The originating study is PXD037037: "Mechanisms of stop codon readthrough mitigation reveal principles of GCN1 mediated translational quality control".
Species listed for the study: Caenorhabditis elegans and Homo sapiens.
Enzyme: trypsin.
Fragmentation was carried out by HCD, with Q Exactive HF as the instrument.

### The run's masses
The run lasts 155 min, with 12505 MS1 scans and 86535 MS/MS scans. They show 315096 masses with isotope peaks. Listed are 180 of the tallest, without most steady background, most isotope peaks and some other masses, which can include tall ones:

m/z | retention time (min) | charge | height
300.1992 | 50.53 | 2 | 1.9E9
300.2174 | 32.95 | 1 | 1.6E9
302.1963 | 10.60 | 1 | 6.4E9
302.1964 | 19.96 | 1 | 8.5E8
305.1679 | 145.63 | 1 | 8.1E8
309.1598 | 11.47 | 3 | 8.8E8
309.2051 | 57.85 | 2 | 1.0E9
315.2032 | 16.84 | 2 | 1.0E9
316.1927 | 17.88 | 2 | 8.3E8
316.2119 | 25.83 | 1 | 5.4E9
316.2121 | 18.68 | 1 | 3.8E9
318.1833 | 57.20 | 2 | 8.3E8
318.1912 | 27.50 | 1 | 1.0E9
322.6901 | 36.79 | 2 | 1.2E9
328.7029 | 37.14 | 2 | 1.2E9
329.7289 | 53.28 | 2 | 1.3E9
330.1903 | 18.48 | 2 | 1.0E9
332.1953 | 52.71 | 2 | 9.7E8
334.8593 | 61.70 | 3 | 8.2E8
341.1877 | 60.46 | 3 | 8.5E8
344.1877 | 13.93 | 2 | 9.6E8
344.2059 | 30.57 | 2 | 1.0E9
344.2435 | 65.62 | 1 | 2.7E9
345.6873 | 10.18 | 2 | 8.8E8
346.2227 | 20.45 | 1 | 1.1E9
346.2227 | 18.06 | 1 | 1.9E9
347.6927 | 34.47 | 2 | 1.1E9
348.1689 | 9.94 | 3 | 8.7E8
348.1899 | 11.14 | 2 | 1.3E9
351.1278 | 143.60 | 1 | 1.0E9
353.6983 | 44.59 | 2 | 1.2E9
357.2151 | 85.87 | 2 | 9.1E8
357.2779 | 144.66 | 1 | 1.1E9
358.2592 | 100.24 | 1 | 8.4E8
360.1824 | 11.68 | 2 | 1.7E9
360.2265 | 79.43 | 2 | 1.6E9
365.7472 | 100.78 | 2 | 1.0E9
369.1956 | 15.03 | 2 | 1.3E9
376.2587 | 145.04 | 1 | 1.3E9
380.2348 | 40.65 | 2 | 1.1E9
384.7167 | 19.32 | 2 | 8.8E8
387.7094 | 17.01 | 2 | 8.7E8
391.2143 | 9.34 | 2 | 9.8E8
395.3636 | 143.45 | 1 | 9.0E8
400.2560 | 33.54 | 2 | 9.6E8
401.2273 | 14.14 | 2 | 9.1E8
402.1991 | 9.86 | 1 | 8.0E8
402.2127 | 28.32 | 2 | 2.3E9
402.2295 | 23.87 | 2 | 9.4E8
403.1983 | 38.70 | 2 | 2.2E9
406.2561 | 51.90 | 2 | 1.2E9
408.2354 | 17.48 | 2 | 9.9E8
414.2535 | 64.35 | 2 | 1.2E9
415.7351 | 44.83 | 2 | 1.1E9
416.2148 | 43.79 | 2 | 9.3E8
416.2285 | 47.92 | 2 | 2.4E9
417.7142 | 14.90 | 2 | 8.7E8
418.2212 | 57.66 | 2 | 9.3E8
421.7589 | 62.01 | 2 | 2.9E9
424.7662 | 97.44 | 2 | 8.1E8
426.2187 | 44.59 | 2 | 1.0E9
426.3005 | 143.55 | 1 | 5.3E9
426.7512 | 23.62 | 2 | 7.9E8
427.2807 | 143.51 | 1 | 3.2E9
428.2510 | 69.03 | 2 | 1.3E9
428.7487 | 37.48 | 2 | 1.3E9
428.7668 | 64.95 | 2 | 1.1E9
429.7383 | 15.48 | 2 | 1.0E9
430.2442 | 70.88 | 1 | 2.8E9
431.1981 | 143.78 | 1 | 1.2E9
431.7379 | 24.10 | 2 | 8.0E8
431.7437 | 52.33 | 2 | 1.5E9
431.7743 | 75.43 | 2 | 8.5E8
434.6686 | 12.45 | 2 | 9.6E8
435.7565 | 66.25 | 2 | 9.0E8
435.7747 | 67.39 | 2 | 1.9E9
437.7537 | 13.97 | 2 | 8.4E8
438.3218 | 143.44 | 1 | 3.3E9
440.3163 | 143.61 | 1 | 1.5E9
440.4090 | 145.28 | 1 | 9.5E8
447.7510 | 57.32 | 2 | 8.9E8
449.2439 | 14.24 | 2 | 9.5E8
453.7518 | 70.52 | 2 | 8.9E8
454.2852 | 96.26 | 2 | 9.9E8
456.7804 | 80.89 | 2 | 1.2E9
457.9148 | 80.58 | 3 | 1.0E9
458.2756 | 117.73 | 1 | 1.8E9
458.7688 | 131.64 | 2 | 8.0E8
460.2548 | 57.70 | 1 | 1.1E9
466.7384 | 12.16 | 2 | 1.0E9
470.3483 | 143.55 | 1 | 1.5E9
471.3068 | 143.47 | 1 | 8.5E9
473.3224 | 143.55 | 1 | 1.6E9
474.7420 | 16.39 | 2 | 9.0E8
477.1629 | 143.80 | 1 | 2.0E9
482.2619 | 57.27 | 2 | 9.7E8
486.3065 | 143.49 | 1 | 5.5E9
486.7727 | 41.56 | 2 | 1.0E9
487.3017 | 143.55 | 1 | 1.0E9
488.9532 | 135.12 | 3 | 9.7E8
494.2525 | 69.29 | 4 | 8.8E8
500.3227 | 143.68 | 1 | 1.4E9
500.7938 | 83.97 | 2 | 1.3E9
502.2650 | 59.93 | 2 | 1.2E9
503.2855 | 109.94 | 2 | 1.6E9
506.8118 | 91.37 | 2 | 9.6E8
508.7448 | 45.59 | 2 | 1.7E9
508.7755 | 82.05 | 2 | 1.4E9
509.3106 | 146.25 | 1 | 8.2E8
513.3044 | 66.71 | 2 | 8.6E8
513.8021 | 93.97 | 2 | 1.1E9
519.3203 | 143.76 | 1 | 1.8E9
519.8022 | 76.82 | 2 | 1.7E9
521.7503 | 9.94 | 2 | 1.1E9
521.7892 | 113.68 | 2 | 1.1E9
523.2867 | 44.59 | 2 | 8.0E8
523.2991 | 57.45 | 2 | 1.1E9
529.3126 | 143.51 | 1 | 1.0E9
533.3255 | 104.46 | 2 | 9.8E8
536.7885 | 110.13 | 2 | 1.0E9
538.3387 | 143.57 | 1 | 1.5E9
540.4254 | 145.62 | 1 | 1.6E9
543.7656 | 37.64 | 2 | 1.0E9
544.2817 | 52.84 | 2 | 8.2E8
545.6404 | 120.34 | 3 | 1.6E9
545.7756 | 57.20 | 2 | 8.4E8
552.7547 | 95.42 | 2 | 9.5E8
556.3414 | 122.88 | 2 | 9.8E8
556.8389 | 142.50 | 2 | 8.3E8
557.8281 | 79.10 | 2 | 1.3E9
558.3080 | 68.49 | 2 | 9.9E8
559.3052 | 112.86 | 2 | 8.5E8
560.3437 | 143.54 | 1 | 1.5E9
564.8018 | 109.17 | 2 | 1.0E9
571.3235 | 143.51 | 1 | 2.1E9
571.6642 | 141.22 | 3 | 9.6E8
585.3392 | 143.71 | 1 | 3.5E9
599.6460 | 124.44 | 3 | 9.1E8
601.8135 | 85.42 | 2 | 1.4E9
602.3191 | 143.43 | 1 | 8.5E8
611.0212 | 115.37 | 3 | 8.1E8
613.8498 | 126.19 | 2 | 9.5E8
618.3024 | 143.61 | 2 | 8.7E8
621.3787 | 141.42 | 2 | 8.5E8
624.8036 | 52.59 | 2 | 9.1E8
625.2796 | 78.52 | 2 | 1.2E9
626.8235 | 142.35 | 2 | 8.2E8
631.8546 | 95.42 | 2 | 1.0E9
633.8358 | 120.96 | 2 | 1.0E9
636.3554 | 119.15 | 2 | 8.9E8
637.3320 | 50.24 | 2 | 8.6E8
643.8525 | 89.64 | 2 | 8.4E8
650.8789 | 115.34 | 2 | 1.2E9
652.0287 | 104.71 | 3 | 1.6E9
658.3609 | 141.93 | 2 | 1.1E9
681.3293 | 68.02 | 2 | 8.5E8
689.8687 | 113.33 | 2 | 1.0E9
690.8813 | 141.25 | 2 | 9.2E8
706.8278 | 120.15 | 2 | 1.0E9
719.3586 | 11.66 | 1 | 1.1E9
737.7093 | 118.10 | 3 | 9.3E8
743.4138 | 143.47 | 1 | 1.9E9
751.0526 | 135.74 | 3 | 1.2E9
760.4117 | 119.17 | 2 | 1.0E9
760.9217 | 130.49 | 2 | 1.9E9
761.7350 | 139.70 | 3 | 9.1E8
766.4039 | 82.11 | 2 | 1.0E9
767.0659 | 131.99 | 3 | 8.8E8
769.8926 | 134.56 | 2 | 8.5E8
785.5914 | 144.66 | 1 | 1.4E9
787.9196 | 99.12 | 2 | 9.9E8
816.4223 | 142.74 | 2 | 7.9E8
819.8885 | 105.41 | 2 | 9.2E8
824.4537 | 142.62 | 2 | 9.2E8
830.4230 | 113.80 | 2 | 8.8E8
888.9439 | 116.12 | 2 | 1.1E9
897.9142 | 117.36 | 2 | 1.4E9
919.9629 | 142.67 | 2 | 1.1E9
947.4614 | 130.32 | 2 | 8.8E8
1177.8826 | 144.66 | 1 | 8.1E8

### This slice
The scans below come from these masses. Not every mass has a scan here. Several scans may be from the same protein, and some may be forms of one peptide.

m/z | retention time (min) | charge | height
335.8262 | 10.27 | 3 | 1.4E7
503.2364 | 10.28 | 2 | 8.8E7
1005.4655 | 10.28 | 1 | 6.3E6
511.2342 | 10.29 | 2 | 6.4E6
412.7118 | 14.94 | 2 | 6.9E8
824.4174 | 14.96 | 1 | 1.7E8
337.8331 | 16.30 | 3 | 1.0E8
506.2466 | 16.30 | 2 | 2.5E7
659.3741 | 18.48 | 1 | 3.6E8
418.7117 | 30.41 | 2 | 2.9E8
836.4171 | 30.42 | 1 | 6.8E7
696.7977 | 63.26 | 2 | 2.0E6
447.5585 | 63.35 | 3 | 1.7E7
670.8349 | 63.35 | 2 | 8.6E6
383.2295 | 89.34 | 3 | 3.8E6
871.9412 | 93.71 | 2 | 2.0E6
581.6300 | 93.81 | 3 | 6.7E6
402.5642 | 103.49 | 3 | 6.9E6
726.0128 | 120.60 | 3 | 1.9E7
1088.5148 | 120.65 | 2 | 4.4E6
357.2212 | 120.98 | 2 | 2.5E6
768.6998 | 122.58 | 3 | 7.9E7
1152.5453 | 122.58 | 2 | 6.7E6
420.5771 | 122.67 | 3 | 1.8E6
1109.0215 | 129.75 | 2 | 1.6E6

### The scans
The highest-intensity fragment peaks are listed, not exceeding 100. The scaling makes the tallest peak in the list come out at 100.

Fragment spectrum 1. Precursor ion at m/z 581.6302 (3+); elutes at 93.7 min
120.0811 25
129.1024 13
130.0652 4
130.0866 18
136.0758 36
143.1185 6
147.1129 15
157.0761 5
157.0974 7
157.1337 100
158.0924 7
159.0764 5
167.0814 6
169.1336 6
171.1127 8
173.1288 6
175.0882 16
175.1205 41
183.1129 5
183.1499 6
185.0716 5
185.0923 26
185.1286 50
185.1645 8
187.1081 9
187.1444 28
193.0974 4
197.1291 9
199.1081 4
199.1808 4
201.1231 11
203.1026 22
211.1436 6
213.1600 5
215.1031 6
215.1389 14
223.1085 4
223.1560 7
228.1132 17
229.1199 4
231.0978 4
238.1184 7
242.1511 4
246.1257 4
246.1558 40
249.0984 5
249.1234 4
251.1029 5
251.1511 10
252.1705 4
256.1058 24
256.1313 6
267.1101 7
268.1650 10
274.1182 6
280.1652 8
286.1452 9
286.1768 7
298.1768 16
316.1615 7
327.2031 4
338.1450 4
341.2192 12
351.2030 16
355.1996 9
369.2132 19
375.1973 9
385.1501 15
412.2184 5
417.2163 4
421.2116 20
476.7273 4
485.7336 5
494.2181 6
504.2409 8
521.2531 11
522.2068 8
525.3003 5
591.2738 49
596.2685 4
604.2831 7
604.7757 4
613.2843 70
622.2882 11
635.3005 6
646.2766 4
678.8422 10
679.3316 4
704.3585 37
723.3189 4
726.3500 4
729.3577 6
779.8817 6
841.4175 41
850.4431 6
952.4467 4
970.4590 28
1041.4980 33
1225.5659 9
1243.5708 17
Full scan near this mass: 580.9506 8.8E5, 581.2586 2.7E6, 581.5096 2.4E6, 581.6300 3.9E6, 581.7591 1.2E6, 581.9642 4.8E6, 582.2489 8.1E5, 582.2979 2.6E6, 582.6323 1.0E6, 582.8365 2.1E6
First choice: ALTTIW[Oxidation]AEHLSEEAR
Probability correct: 0.90
Protein: Large ribosomal subunit protein uL3 (rpl-3, P50880)
Peak identities: y1 = 175.1205; y2 = 246.1558; y3 = 375.1973; y4 = 504.2409; y5 = 591.2738; y6 = 704.3585; y7 = 841.4175; y7++ = 421.2116; y8 = 970.4590; y8++ = 485.7336; y9 = 1041.4980; y9++ = 521.2531; y10 = 1243.5708; y10++ = 622.2882; y12++ = 729.3577; y13++ = 779.8817; b2 = 185.1286; b3 = 286.1768; y1-NH3 = 158.0924; y8-H2O = 952.4467; y8-H2O++ = 476.7273; y10-H2O = 1225.5659; y10-H2O++ = 613.2843; b3-H2O = 268.1650; b4-H2O = 369.2132; a2 = 157.1337; int. LS-CO = 173.1288; int. LS-H2O = 183.1129; int. TT-H2O = 185.0923; int. LT-CO = 187.1444; int. LT-H2O = 197.1291; int. LS = 201.1231; int. TT = 203.1026; int. LT = 215.1389; int. HL-CO = 223.1560; int. W[Oxidation]A-CO = 246.1257; int. EH-H2O = 249.0984; int. HL = 251.1511; int. EH = 267.1101; int. W[Oxidation]A = 274.1182; int. AEH = 338.1450; int. TIW[Oxidation] = 417.2163

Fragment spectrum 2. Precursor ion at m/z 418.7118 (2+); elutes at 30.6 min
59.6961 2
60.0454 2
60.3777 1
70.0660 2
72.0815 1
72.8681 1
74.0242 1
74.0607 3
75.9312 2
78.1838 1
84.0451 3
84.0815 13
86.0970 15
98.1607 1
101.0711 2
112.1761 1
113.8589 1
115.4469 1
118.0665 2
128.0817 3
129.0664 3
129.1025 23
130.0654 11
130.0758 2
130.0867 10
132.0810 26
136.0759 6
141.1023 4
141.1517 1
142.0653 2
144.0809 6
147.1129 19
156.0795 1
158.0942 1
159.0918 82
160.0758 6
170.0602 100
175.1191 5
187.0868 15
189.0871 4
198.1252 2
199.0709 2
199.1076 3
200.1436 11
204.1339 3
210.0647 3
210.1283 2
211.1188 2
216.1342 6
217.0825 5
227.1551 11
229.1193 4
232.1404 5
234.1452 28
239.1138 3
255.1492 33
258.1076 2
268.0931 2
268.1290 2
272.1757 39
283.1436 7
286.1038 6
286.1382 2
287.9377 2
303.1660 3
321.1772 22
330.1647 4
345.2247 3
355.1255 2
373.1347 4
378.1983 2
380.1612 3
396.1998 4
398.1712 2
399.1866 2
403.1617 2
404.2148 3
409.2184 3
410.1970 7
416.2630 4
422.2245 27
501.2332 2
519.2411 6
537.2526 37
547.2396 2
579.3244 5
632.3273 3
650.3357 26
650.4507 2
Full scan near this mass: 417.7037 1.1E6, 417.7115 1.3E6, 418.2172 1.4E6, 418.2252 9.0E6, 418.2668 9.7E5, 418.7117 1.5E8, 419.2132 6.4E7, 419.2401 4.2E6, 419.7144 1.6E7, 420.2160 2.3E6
First choice: WIDTSSK
Probability correct: 0.99
Protein: Large ribosomal subunit protein uL3 (rpl-3, P50880)
Peak identities: y1 = 147.1129; y2 = 234.1452; y3 = 321.1772; y4 = 422.2245; y5 = 537.2526; y6 = 650.3357; y1-H2O = 129.1025; y1-NH3 = 130.0867; y2-H2O = 216.1342; y3-H2O = 303.1660; y4-H2O = 404.2148; y5-H2O = 519.2411; y6-H2O = 632.3273; a2 = 272.1757; precursor-NH3++ = 410.1970; int. TS = 189.0871; int. DT-H2O = 199.0709; int. DT = 217.0825; int. ID = 229.1193; int. IDT = 330.1647; S immonium = 60.0454; T immonium = 74.0607; K-NH3 immonium = 84.0815; L/I immonium = 86.0970; W immonium = 159.0918

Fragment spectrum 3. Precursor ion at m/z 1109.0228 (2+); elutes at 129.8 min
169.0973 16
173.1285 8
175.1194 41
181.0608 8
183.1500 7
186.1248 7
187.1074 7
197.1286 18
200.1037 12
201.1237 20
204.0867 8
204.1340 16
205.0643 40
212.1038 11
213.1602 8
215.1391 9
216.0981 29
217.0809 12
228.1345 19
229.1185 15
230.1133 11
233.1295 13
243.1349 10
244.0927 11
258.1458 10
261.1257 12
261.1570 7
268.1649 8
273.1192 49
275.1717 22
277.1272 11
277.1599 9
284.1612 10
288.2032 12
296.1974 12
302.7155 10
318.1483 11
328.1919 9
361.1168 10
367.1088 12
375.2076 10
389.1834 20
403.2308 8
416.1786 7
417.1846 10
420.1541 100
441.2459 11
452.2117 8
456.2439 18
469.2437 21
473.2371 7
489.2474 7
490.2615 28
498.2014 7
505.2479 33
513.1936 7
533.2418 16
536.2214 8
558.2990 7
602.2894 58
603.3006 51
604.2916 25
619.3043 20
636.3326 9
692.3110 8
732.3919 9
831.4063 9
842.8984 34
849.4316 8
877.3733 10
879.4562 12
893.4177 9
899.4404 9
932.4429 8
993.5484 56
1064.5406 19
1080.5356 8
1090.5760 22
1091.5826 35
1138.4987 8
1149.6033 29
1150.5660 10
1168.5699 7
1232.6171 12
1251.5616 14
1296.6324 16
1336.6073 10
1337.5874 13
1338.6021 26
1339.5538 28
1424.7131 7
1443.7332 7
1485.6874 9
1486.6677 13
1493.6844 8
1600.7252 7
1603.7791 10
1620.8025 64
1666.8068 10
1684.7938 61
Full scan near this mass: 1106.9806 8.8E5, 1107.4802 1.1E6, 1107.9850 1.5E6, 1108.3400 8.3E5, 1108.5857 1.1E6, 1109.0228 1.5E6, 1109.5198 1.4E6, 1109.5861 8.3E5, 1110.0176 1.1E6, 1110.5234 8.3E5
First choice: SQGM[Oxidation]IPYQM[Oxidation]GVNFLESQAGK
Probability correct: 0.99
Protein: Calponin-like protein OV9M (clik-1, Q23050)
Peak identities: y2 = 204.1340; y3 = 275.1717; y4 = 403.2308; y5 = 490.2615; y6 = 619.3043; y7 = 732.3919; y8 = 879.4562; y11 = 1149.6033; y12 = 1296.6324; y15 = 1684.7938; y15++ = 842.8984; y16++ = 899.4404; b2 = 216.0981; b3 = 273.1192; b4 = 420.1541; b5 = 533.2418; b12 = 1338.6021; y2-H2O = 186.1248; y2-NH3 = 187.1074; y3-NH3 = 258.1458; y5-NH3 = 473.2371; y15-CH4SO = 1620.8025; y15-H2O = 1666.8068; b5-CH4SO = 469.2437; int. GM[Oxidation]I = 318.1483; int. PYQ = 389.1834; int. ESQA = 416.1786; int. PYQM[Oxidation]GV = 692.3110

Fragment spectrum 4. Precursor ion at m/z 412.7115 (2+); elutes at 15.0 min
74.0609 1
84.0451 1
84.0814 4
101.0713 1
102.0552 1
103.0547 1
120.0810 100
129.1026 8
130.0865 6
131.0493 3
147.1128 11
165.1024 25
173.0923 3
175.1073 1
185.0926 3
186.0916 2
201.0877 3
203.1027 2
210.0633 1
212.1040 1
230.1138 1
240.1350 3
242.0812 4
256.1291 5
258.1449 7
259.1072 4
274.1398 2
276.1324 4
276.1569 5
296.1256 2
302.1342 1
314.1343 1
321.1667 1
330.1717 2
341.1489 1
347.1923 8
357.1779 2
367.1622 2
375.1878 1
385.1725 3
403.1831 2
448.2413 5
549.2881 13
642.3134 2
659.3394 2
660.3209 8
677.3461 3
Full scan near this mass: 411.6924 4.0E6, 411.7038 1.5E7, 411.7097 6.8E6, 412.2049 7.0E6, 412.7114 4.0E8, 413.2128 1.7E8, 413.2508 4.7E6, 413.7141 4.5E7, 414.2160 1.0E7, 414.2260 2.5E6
First choice: FQTTAEK
Probability correct: 0.99
Protein: Large ribosomal subunit protein uL3 (rpl-3, P50880)
Peak identities: y1 = 147.1128; y2 = 276.1569; y3 = 347.1923; y4 = 448.2413; y5 = 549.2881; y6 = 677.3461; b2 = 276.1324; y1-H2O = 129.1026; y1-NH3 = 130.0865; y2-H2O = 258.1449; y6-H2O = 659.3394; y6-NH3 = 660.3209; b2-NH3 = 259.1072; int. TA = 173.0923; int. TT-CO = 175.1073; int. TT-H2O = 185.0926; int. AE = 201.0877; int. TT = 203.1027; int. QT-H2O = 212.1040; int. QT = 230.1138; int. TTA-H2O = 256.1291; int. TTA = 274.1398; int. TAE = 302.1342; int. TTAE = 403.1831; T immonium = 74.0609; E-H2O immonium = 84.0451; K-NH3 immonium = 84.0814; Q immonium = 101.0713; E immonium = 102.0552; F immonium = 120.0810

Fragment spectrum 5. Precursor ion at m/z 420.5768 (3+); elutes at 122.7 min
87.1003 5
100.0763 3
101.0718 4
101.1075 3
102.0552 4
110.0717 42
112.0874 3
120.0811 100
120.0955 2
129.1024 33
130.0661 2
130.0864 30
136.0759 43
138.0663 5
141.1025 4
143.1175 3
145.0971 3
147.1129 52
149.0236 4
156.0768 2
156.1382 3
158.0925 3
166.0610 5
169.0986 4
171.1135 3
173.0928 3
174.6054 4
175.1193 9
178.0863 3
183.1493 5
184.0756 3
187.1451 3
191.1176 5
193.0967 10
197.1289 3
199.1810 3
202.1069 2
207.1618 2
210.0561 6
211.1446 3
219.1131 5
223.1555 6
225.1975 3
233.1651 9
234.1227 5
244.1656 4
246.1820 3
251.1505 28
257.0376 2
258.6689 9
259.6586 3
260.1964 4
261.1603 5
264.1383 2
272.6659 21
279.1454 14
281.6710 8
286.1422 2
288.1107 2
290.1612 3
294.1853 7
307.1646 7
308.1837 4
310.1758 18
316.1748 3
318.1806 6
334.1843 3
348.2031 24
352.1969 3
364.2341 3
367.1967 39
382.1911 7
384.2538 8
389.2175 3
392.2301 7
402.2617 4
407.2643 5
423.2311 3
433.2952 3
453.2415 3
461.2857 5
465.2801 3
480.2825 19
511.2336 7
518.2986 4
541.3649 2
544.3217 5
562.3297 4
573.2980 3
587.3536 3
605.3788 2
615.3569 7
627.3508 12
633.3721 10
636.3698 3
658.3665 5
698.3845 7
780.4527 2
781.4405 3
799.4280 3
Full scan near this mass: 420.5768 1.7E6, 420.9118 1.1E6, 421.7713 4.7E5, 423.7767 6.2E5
First choice: PIHLTAFLGYK
Probability correct: 0.99
Protein: Large ribosomal subunit protein uL3 (rpl-3, P50880)
Peak identities: y1 = 147.1129; y2 = 310.1758; y3 = 367.1967; y4 = 480.2825; y5 = 627.3508; y6 = 698.3845; y7 = 799.4280; b2 = 211.1446; b3 = 348.2031; b3++ = 174.6054; b4 = 461.2857; b5 = 562.3297; b5++ = 281.6710; b6 = 633.3721; y1-H2O = 129.1024; y1-NH3 = 130.0864; b5-H2O = 544.3217; b5-H2O++ = 272.6659; b6-H2O = 615.3569; b6-H2O++ = 308.1837; a2 = 183.1493; a4 = 433.2952; a6 = 605.3788; int. LG-CO = 143.1175; int. TA-CO = 145.0971; int. LG = 171.1135; int. TA = 173.0928; int. AF-CO = 191.1176; int. AF = 219.1131; int. IH-CO = 223.1555; int. FL-CO = 233.1651; int. IH = 251.1505; int. FL = 261.1603; int. FLG = 318.1806; int. HLT = 352.1969; int. IHL = 364.2341; int. AFLG = 389.2175; int. IHLT = 465.2801; K immonium = 101.1075; H immonium = 110.0717; F immonium = 120.0811; Y immonium = 136.0759

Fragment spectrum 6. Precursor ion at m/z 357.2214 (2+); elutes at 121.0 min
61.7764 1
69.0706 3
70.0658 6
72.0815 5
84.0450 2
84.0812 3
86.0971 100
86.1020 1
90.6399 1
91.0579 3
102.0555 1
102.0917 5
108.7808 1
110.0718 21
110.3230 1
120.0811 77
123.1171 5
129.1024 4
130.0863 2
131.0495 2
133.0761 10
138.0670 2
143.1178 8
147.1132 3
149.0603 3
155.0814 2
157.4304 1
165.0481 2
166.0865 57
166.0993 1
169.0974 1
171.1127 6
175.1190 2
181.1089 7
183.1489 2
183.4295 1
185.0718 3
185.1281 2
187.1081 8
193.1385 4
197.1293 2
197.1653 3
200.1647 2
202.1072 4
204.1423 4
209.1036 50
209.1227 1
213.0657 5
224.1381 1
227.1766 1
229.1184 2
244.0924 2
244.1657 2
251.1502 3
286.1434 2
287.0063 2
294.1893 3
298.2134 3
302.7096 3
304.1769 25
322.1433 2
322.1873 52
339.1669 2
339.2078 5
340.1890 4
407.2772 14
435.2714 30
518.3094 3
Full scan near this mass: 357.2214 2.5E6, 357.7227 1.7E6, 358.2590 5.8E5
First choice: unknown

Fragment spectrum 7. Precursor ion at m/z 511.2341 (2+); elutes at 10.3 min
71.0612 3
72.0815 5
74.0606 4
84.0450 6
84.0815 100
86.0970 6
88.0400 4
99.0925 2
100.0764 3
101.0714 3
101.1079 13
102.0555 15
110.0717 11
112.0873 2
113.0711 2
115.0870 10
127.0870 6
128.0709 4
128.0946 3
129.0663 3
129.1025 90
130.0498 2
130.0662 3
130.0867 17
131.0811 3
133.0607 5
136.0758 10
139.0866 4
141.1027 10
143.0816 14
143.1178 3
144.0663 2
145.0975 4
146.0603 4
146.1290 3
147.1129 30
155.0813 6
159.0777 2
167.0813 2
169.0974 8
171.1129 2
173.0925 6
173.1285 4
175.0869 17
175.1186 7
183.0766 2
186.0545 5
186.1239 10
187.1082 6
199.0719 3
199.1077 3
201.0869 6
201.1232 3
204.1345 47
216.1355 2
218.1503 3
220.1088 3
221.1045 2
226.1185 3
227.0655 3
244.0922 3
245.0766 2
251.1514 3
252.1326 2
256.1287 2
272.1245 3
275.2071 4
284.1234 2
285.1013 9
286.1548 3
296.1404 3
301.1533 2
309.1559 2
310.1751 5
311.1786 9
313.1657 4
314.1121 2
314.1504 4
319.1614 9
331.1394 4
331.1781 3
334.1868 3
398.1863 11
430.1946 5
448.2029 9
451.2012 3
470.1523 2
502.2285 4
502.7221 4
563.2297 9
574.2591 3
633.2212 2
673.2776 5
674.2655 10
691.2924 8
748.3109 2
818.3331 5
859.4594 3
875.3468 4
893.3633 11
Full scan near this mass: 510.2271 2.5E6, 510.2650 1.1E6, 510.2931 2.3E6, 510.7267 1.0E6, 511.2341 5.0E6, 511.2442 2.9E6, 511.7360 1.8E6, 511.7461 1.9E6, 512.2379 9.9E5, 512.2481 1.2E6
First choice: KW[Oxidation]QDEDGK
Probability correct: 0.90
Protein: Large ribosomal subunit protein uL3 (rpl-3, P50880) (or a close relative)
Peak identities: y1 = 147.1129; y2 = 204.1345; y3 = 319.1614; y4 = 448.2029; y5 = 563.2297; y6 = 691.2924; y7 = 893.3633; b2 = 331.1781; b4 = 574.2591; b6 = 818.3331; b7 = 875.3468; y1-H2O = 129.1025; y1-NH3 = 130.0867; y2-H2O = 186.1239; y2-NH3 = 187.1082; y3-H2O = 301.1533; y4-H2O = 430.1946; y6-H2O = 673.2776; y6-NH3 = 674.2655; b2-H2O = 313.1657; b2-NH3 = 314.1504; a1 = 101.1079; precursor-H2O++ = 502.2285; precursor-NH3++ = 502.7221; E-H2O immonium = 84.0450; K-NH3 immonium = 84.0815; D immonium = 88.0400; Q immonium = 101.0714; E immonium = 102.0555

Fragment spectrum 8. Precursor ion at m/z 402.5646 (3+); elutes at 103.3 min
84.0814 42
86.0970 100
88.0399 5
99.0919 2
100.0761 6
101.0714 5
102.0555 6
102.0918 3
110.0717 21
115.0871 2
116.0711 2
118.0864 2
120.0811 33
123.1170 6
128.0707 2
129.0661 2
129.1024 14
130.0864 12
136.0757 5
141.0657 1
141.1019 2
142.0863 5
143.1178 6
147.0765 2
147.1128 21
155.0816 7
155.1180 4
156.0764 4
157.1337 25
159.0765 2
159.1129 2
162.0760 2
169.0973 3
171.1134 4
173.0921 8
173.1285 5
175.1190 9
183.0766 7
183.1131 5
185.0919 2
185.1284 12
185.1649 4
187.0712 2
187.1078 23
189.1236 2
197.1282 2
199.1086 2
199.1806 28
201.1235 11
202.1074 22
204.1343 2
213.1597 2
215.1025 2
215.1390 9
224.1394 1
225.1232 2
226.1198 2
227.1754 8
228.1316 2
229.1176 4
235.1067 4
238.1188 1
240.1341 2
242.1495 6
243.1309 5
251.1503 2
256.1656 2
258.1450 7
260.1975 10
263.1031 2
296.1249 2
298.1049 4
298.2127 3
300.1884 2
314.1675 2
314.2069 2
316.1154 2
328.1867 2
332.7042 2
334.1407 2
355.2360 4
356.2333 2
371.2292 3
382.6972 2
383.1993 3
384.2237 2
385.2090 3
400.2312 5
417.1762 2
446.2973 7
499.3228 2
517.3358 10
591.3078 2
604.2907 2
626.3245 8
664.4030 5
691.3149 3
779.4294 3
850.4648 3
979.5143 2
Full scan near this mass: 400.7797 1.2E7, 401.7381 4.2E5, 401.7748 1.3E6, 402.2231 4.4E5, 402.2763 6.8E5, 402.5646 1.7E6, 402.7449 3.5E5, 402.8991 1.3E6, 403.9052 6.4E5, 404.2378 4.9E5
First choice: LIEADFAK[Carboxymethyl]LK
Probability correct: 0.75
Other possibilities: other (confidence 0.25)
Protein: Large ribosomal subunit protein uL3 (rpl-3, P50880), if the peptide is right
Peak identities: y1 = 147.1128; y2 = 260.1975; y3 = 446.2973; y4 = 517.3358; y5 = 664.4030; y5++ = 332.7042; y6 = 779.4294; y7 = 850.4648; y8 = 979.5143; b2 = 227.1754; y1-H2O = 129.1024; y1-NH3 = 130.0864; y3-NH3++ = 215.1390; y4-H2O = 499.3228; a2 = 199.1806; int. EAD-H2O = 298.1049; int. EAD = 316.1154; int. ADF = 334.1407; int. AK[Carboxymethyl]L = 371.2292; K-NH3 immonium = 84.0814; L/I immonium = 86.0970; D immonium = 88.0399; E immonium = 102.0555; F immonium = 120.0811

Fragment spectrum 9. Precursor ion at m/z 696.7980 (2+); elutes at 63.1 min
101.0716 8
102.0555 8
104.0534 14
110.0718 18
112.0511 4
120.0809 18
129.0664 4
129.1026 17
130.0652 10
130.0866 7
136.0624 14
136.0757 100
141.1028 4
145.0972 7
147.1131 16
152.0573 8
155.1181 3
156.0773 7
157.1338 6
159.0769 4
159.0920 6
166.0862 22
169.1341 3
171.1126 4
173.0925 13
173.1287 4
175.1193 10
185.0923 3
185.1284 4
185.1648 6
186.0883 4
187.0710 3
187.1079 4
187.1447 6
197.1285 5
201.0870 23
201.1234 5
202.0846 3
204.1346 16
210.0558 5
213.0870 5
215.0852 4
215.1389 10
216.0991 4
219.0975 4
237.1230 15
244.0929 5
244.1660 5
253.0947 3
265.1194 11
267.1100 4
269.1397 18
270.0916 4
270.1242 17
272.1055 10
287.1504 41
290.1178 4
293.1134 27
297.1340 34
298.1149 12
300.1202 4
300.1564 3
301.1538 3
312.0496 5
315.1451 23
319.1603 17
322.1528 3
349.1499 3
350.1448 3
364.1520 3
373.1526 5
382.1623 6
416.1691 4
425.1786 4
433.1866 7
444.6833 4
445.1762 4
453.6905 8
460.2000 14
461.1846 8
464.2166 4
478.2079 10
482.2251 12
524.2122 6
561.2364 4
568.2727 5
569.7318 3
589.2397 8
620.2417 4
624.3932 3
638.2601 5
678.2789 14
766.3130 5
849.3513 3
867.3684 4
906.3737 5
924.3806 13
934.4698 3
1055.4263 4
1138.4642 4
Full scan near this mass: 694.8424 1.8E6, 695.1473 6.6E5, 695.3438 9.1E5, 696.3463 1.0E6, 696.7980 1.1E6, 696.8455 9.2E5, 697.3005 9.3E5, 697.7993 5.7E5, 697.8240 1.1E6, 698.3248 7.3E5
First choice: EADHANQTGMTAF
Probability correct: 0.99
Protein: Calponin-like protein OV9M (clik-1, Q23050)
Peak identities: y1 = 166.0862; y2 = 237.1230; b2 = 201.0870; b5 = 524.2122; b6 = 638.2601; b7 = 766.3130; b8 = 867.3684; b9 = 924.3806; b10 = 1055.4263; b6-H2O = 620.2417; b8-H2O = 849.3513; b8-H2O++ = 425.1786; b9-H2O = 906.3737; b9-H2O++ = 453.6905; b11-H2O = 1138.4642; b11-H2O++ = 569.7318; a1 = 102.0555; a2 = 173.0925; int. TGM-H2O = 272.1055; int. TGM = 290.1178; Q immonium = 101.0716; M immonium = 104.0534; H immonium = 110.0718; F immonium = 120.0809

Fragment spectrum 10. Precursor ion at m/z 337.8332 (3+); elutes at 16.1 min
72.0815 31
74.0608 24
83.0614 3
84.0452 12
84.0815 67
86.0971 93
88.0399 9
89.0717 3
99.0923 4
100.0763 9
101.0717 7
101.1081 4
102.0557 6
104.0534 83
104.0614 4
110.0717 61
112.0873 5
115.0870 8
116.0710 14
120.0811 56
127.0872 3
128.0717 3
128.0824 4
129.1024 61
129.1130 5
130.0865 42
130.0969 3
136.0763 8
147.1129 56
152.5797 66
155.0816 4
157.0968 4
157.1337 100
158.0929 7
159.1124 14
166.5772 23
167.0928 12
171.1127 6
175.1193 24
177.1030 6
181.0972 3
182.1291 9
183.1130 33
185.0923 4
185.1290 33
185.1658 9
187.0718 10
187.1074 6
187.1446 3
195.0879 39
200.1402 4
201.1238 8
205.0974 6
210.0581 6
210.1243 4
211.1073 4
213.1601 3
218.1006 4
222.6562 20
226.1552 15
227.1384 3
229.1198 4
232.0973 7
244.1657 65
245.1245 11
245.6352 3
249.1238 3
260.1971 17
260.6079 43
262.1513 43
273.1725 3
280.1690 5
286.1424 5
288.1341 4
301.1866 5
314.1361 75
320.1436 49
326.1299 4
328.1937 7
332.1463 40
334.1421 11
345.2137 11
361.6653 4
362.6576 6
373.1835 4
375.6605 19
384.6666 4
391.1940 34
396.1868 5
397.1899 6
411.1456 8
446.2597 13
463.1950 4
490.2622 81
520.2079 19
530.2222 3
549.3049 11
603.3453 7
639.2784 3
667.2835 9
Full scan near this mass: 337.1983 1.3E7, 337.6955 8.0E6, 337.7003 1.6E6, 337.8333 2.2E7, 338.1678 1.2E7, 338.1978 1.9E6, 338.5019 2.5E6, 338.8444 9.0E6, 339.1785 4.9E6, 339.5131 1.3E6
First choice: HGHMGFTPK
Probability correct: 0.99
Protein: Large ribosomal subunit protein uL3 (rpl-3, P50880)
Peak identities: y1 = 147.1129; y1++ = 74.0608; y2 = 244.1657; y3 = 345.2137; y5 = 549.3049; b2 = 195.0879; b3 = 332.1463; b3++ = 166.5772; b4++ = 232.0973; b5 = 520.2079; b5++ = 260.6079; b6 = 667.2835; b6++ = 334.1421; b7++ = 384.6666; y1-H2O = 129.1024; y1-NH3 = 130.0865; y2-H2O = 226.1552; y2-NH3 = 227.1384; b3-H2O = 314.1361; b7-H2O++ = 375.6605; a2 = 167.0928; a6 = 639.2784; int. GHM = 326.1299; K-NH3 immonium = 84.0815; K immonium = 101.1081; M immonium = 104.0534; H immonium = 110.0717; F immonium = 120.0811

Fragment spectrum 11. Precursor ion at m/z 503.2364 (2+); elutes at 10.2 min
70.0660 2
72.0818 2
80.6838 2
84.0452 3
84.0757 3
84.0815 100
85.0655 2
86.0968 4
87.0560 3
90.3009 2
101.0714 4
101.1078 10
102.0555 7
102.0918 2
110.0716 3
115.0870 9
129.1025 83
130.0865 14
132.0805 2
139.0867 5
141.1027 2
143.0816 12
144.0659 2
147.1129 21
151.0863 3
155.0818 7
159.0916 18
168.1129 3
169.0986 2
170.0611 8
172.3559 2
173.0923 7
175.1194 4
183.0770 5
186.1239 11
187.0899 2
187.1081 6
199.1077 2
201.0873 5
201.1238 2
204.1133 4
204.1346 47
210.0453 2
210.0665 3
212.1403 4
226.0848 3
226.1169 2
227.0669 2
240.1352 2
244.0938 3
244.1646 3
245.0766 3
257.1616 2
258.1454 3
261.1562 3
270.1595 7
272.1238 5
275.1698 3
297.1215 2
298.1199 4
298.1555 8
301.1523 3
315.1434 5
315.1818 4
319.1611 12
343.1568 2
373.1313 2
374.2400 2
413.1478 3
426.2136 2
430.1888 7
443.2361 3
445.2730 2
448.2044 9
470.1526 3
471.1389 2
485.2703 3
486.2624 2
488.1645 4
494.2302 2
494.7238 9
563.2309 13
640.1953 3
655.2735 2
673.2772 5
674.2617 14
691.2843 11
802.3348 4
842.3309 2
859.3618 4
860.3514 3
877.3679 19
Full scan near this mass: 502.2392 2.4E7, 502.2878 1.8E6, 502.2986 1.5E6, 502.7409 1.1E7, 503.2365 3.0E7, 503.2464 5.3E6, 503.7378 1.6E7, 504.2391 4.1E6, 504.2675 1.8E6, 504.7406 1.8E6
Against scan 7, this peptide measures about 16.00 Da lighter. The peaks in common include scan 7's y1, y2, y3, y4, y5 and y6. Moved by the same mass: that scan's b2 to 315.1818, b6 to 802.3348, b7 to 859.3618, y7 to 877.3679.
First choice: KWQDEDGK
Probability correct: 0.99
Protein: Large ribosomal subunit protein uL3 (rpl-3, P50880) (or a close relative)
Peak identities: y1 = 147.1129; y2 = 204.1346; y3 = 319.1611; y4 = 448.2044; y5 = 563.2309; y6 = 691.2843; y7 = 877.3679; b2 = 315.1818; b3 = 443.2361; b6 = 802.3348; b7 = 859.3618; y1-H2O = 129.1025; y1-NH3 = 130.0865; y2-H2O = 186.1239; y2-NH3 = 187.1081; y3-H2O = 301.1523; y6-H2O = 673.2772; y6-NH3 = 674.2617; b2-NH3 = 298.1555; b3-NH3 = 426.2136; b7-NH3 = 842.3309; a1 = 101.1078; precursor-H2O++ = 494.2302; precursor-NH3++ = 494.7238; int. QDED = 488.1645; E-H2O immonium = 84.0452; K-NH3 immonium = 84.0815; Q immonium = 101.0714; E immonium = 102.0555; W immonium = 159.0916

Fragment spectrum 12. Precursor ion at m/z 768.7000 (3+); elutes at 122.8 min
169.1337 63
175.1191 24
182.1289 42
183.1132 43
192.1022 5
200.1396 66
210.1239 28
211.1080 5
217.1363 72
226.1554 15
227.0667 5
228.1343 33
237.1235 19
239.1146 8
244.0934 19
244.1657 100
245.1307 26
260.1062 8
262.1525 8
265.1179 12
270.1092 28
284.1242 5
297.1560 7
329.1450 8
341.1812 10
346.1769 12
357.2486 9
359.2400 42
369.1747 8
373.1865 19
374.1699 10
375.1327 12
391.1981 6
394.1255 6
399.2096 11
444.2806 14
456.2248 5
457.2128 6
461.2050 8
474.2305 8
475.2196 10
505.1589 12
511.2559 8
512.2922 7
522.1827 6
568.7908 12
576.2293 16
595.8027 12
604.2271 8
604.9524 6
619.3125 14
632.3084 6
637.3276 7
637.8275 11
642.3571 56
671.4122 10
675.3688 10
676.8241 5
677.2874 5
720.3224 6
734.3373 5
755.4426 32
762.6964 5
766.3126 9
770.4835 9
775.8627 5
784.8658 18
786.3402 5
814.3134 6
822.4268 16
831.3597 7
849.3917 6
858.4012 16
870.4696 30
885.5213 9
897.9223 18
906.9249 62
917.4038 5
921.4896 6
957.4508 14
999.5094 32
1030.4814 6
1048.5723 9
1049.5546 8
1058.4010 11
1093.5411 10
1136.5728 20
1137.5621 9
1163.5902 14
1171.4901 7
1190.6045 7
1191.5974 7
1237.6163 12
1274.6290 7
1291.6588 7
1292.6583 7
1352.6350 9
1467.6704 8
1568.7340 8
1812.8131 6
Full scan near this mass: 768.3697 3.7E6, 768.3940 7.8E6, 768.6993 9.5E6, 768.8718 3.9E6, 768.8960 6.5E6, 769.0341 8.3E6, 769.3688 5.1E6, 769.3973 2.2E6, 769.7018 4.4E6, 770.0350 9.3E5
First choice: QVYTPFTDDTHEDLPADIAR
Probability correct: 0.99
Protein: Calponin-like protein OV9M (clik-1, Q23050)
Peak identities: y1 = 175.1191; y3 = 359.2400; y6 = 642.3571; y7 = 755.4426; y8 = 870.4696; y9 = 999.5094; y10 = 1136.5728; y10++ = 568.7908; y11 = 1237.6163; y11++ = 619.3125; y12 = 1352.6350; y12++ = 676.8241; y13 = 1467.6704; y13++ = 734.3373; y14 = 1568.7340; y14++ = 784.8658; y15++ = 858.4012; y16++ = 906.9249; y17++ = 957.4508; b2 = 228.1343; b3 = 391.1981; y14-H2O++ = 775.8627; y15-H2O++ = 849.3917; y16-H2O++ = 897.9223; b2-H2O = 210.1239; b2-NH3 = 211.1080; b3-H2O = 373.1865; b3-NH3 = 374.1699; b4-H2O = 474.2305; b4-NH3 = 475.2196; b13-H2O++ = 766.3126; a2 = 200.1396; precursor-H2O+++ = 762.6964; int. YT-CO = 237.1235; int. TH = 239.1146; int. YT = 265.1179; int. PAD = 284.1242; int. TPF = 346.1769; int. PFTD = 461.2050; int. PFTDD = 576.2293
Looks chimeric with: LMQDYDVNISIPK (2+, m/z 768.39): y2 = 244.1657; b2 = 245.1307; y3 = 357.2486; y4 = 444.2806; y6 = 671.4122; y9 = 1048.5723; y10 = 1163.5902; y11 = 1291.6588

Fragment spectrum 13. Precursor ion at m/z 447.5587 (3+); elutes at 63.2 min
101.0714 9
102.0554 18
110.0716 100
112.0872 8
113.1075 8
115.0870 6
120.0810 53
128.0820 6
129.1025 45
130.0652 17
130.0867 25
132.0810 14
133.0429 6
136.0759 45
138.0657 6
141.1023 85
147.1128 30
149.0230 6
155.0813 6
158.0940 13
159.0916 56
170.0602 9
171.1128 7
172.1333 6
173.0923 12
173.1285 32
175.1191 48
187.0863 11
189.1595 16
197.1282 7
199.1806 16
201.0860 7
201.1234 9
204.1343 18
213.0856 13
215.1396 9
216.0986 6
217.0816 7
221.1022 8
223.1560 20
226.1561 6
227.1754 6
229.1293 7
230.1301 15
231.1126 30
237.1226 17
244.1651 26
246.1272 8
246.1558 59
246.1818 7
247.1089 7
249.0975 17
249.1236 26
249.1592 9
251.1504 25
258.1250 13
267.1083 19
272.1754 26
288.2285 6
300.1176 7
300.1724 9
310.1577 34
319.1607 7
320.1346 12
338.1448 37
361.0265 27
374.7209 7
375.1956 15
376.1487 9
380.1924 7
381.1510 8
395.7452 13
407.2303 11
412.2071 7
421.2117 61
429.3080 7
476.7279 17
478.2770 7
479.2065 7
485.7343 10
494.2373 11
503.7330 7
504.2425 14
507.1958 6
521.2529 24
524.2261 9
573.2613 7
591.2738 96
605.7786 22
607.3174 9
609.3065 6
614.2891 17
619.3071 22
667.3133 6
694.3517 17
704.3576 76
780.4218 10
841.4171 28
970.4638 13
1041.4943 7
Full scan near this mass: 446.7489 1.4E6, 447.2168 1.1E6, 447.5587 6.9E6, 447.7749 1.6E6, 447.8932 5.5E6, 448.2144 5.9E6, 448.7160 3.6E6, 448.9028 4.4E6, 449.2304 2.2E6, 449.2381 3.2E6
Against scan 1, this peptide measures about 402.21 Da lighter. The peaks in common include scan 1's y5, y6, y7, y7++, y8, y8++, y9 and y9++.
First choice: IWAEHLSEEAR
Probability correct: 0.99
Protein: Large ribosomal subunit protein uL3 (rpl-3, P50880)
Peak identities: y1 = 175.1191; y2 = 246.1558; y3 = 375.1956; y4 = 504.2425; y5 = 591.2738; y6 = 704.3576; y7 = 841.4171; y7++ = 421.2117; y8 = 970.4638; y8++ = 485.7343; y9 = 1041.4943; y9++ = 521.2529; y10++ = 614.2891; b2 = 300.1724; b5++ = 319.1607; y1-NH3 = 158.0940; y2-NH3 = 229.1293; y5-H2O = 573.2613; y7-H2O++ = 412.2071; y8-H2O++ = 476.7279; y10-NH3++ = 605.7786; b5-H2O++ = 310.1577; a2 = 272.1754; int. AE-CO = 173.0923; int. LS-CO = 173.1285; int. AE = 201.0860; int. LS = 201.1234; int. SE = 217.0816; int. HL-CO = 223.1560; int. WA-CO = 230.1301; int. EH-H2O = 249.0975; int. HL = 251.1504; int. WA = 258.1250; int. EH = 267.1083; int. AEH-H2O = 320.1346; int. AEH = 338.1448; int. EHL = 380.1924; int. WAEH = 524.2261; E immonium = 102.0554; H immonium = 110.0716; R-NH3 immonium = 112.0872; W immonium = 159.0916

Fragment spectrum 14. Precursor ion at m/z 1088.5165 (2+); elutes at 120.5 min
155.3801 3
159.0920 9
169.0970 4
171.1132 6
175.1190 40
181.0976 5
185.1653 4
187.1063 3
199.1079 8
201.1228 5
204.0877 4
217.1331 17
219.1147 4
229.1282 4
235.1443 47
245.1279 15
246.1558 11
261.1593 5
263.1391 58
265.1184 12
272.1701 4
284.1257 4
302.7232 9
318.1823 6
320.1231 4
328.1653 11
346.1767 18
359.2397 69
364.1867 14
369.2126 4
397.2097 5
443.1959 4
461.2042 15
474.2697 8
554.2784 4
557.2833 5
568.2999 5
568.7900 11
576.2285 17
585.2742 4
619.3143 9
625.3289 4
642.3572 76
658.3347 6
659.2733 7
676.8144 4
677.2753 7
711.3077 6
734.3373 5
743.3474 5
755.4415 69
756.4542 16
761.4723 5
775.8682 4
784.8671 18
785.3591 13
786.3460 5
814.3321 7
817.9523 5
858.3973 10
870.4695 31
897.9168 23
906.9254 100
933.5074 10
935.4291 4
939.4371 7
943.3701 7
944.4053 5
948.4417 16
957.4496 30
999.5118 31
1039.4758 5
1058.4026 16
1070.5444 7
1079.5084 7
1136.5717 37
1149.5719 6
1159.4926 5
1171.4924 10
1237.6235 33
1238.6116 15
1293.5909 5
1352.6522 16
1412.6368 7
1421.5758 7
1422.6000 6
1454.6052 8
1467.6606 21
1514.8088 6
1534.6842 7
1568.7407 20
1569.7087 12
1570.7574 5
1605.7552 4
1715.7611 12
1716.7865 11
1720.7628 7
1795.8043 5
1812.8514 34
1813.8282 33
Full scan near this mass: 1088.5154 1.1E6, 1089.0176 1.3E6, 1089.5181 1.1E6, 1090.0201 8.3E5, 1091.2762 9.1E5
Against scan 12, the neutral mass is about 128.06 Da lighter. The peaks in common include that scan's y12, y13, y13++, y14, y14++, y15++, y16++ and y17++. Moved by the same mass: scan 12's b3 to 263.1391 (b2 here).
First choice: VYTPFTDDTHEDLPADIAR
Probability correct: 0.99
Protein: Calponin-like protein OV9M (clik-1, Q23050)
Peak identities: y1 = 175.1190; y2 = 246.1558; y3 = 359.2397; y4 = 474.2697; y6 = 642.3572; y7 = 755.4415; y8 = 870.4695; y9 = 999.5118; y10 = 1136.5717; y10++ = 568.7900; y11 = 1237.6235; y11++ = 619.3143; y12 = 1352.6522; y13 = 1467.6606; y13++ = 734.3373; y14 = 1568.7407; y14++ = 784.8671; y15 = 1715.7611; y15++ = 858.3973; y16 = 1812.8514; y16++ = 906.9254; y17++ = 957.4496; b2 = 263.1391; b3 = 364.1867; b12 = 1421.5758; b12++ = 711.3077; b13 = 1534.6842; y2-NH3 = 229.1282; y6-NH3 = 625.3289; y14-H2O++ = 775.8682; y16-NH3 = 1795.8043; y16-H2O++ = 897.9168; y17-H2O++ = 948.4417; b2-H2O = 245.1279; b3-H2O = 346.1767; b10-H2O = 1159.4926; a2 = 235.1443; precursor-H2O++ = 1079.5084; int. PA = 169.0970; int. TP-CO = 171.1132; int. TP-H2O = 181.0976; int. TP = 199.1079; int. YT = 265.1184; int. PAD = 284.1257; int. DLPA = 397.2097; int. PFTD = 461.2042; int. PFTDD = 576.2285; int. PFTDDT = 677.2753

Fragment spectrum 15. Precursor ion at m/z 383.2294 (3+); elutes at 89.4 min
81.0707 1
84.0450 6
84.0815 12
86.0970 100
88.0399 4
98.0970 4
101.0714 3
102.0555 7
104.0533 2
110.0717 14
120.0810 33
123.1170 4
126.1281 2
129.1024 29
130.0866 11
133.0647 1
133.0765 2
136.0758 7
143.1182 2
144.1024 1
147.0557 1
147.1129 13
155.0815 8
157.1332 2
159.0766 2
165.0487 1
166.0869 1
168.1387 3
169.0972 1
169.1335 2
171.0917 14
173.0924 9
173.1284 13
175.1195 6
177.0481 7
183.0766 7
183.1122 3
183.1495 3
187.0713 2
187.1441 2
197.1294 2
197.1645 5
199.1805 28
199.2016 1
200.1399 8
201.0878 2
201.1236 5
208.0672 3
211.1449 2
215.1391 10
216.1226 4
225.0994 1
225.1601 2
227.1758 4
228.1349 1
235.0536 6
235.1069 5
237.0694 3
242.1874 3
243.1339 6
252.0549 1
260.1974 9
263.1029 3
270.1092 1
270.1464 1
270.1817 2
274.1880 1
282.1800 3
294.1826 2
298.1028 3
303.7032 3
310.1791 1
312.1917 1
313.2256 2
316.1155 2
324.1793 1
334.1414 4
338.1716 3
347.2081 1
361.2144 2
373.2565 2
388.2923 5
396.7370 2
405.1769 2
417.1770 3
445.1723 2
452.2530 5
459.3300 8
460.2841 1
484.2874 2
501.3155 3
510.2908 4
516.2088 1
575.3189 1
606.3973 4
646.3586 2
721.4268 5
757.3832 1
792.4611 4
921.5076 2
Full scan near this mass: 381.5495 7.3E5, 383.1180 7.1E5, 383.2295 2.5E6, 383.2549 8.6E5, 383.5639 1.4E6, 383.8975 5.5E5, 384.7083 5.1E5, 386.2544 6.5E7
First choice: LIEADFAKLK
Probability correct: 0.99
Protein: Large ribosomal subunit protein uL3 (rpl-3, P50880)
Peak identities: y1 = 147.1129; y2 = 260.1974; y3 = 388.2923; y4 = 459.3300; y5 = 606.3973; y5++ = 303.7032; y6 = 721.4268; y6++ = 361.2144; y7 = 792.4611; y7++ = 396.7370; y8 = 921.5076; b2 = 227.1758; y1-H2O = 129.1024; y1-NH3 = 130.0866; y2-H2O = 242.1874; y8-H2O++ = 452.2530; a2 = 199.1805; int. AD-CO = 159.0766; int. EA-CO = 173.0924; int. EA-H2O = 183.0766; int. AD = 187.0713; int. AK = 200.1399; int. EA = 201.0878; int. IE-CO = 215.1391; int. DF-CO = 235.1069; int. IE = 243.1339; int. DF = 263.1029; int. EAD-H2O = 298.1028; int. AKL = 313.2256; int. EAD = 316.1155; int. ADF = 334.1414; int. FAK = 347.2081; int. ADFA = 405.1769; E-H2O immonium = 84.0450; K-NH3 immonium = 84.0815; L/I immonium = 86.0970; D immonium = 88.0399; E immonium = 102.0555; F immonium = 120.0810

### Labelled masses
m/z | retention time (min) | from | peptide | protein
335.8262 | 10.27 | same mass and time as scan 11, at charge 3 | KWQDEDGK | rpl-3 (or a close relative)
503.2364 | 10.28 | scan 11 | KWQDEDGK | rpl-3 (or a close relative)
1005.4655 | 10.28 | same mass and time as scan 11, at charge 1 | KWQDEDGK | rpl-3 (or a close relative)
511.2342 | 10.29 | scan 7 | KW[Oxidation]QDEDGK | rpl-3 (or a close relative)
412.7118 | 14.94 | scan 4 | FQTTAEK | rpl-3
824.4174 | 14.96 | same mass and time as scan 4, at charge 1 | FQTTAEK | rpl-3
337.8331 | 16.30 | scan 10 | HGHMGFTPK | rpl-3
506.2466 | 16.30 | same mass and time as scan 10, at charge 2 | HGHMGFTPK | rpl-3
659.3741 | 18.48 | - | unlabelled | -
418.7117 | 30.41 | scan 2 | WIDTSSK | rpl-3
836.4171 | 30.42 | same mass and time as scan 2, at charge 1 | WIDTSSK | rpl-3
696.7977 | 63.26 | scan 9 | EADHANQTGMTAF | clik-1
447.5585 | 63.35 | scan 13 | IWAEHLSEEAR | rpl-3
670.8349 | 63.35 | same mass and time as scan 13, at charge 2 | IWAEHLSEEAR | rpl-3
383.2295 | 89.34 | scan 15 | LIEADFAKLK | rpl-3
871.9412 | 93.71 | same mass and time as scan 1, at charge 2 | ALTTIW[Oxidation]AEHLSEEAR | rpl-3
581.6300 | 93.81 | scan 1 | ALTTIW[Oxidation]AEHLSEEAR | rpl-3
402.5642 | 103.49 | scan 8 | LIEADFAK[Carboxymethyl]LK (uncertain) | rpl-3, if the peptide is right
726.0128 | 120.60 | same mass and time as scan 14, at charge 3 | VYTPFTDDTHEDLPADIAR | clik-1
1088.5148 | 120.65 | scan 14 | VYTPFTDDTHEDLPADIAR | clik-1
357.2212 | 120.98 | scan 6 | unlabelled | -
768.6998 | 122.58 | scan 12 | QVYTPFTDDTHEDLPADIAR | clik-1
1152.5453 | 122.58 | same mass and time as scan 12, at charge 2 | QVYTPFTDDTHEDLPADIAR | clik-1
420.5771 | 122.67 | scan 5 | PIHLTAFLGYK | rpl-3
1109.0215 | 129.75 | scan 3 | SQGM[Oxidation]IPYQM[Oxidation]GVNFLESQAGK | clik-1

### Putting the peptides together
- Scans 1, 2, 4, 5, 7, 10, 11, 13 and 15: 8 peptides of Large ribosomal subunit protein uL3 (rpl-3, P50880). These scans cover residues 11-19, 40-50, 101-115, 136-143, 145-154, 364-370 and 376-382 of its 401 residues. 1 of the peptides could also come from a close relative. Scan 8 may belong here too.
- Scans 3, 9, 12 and 14: 4 peptides of Calponin-like protein OV9M (clik-1, Q23050). These scans cover residues 321-340, 348-367 and 379-391 of its 406 residues.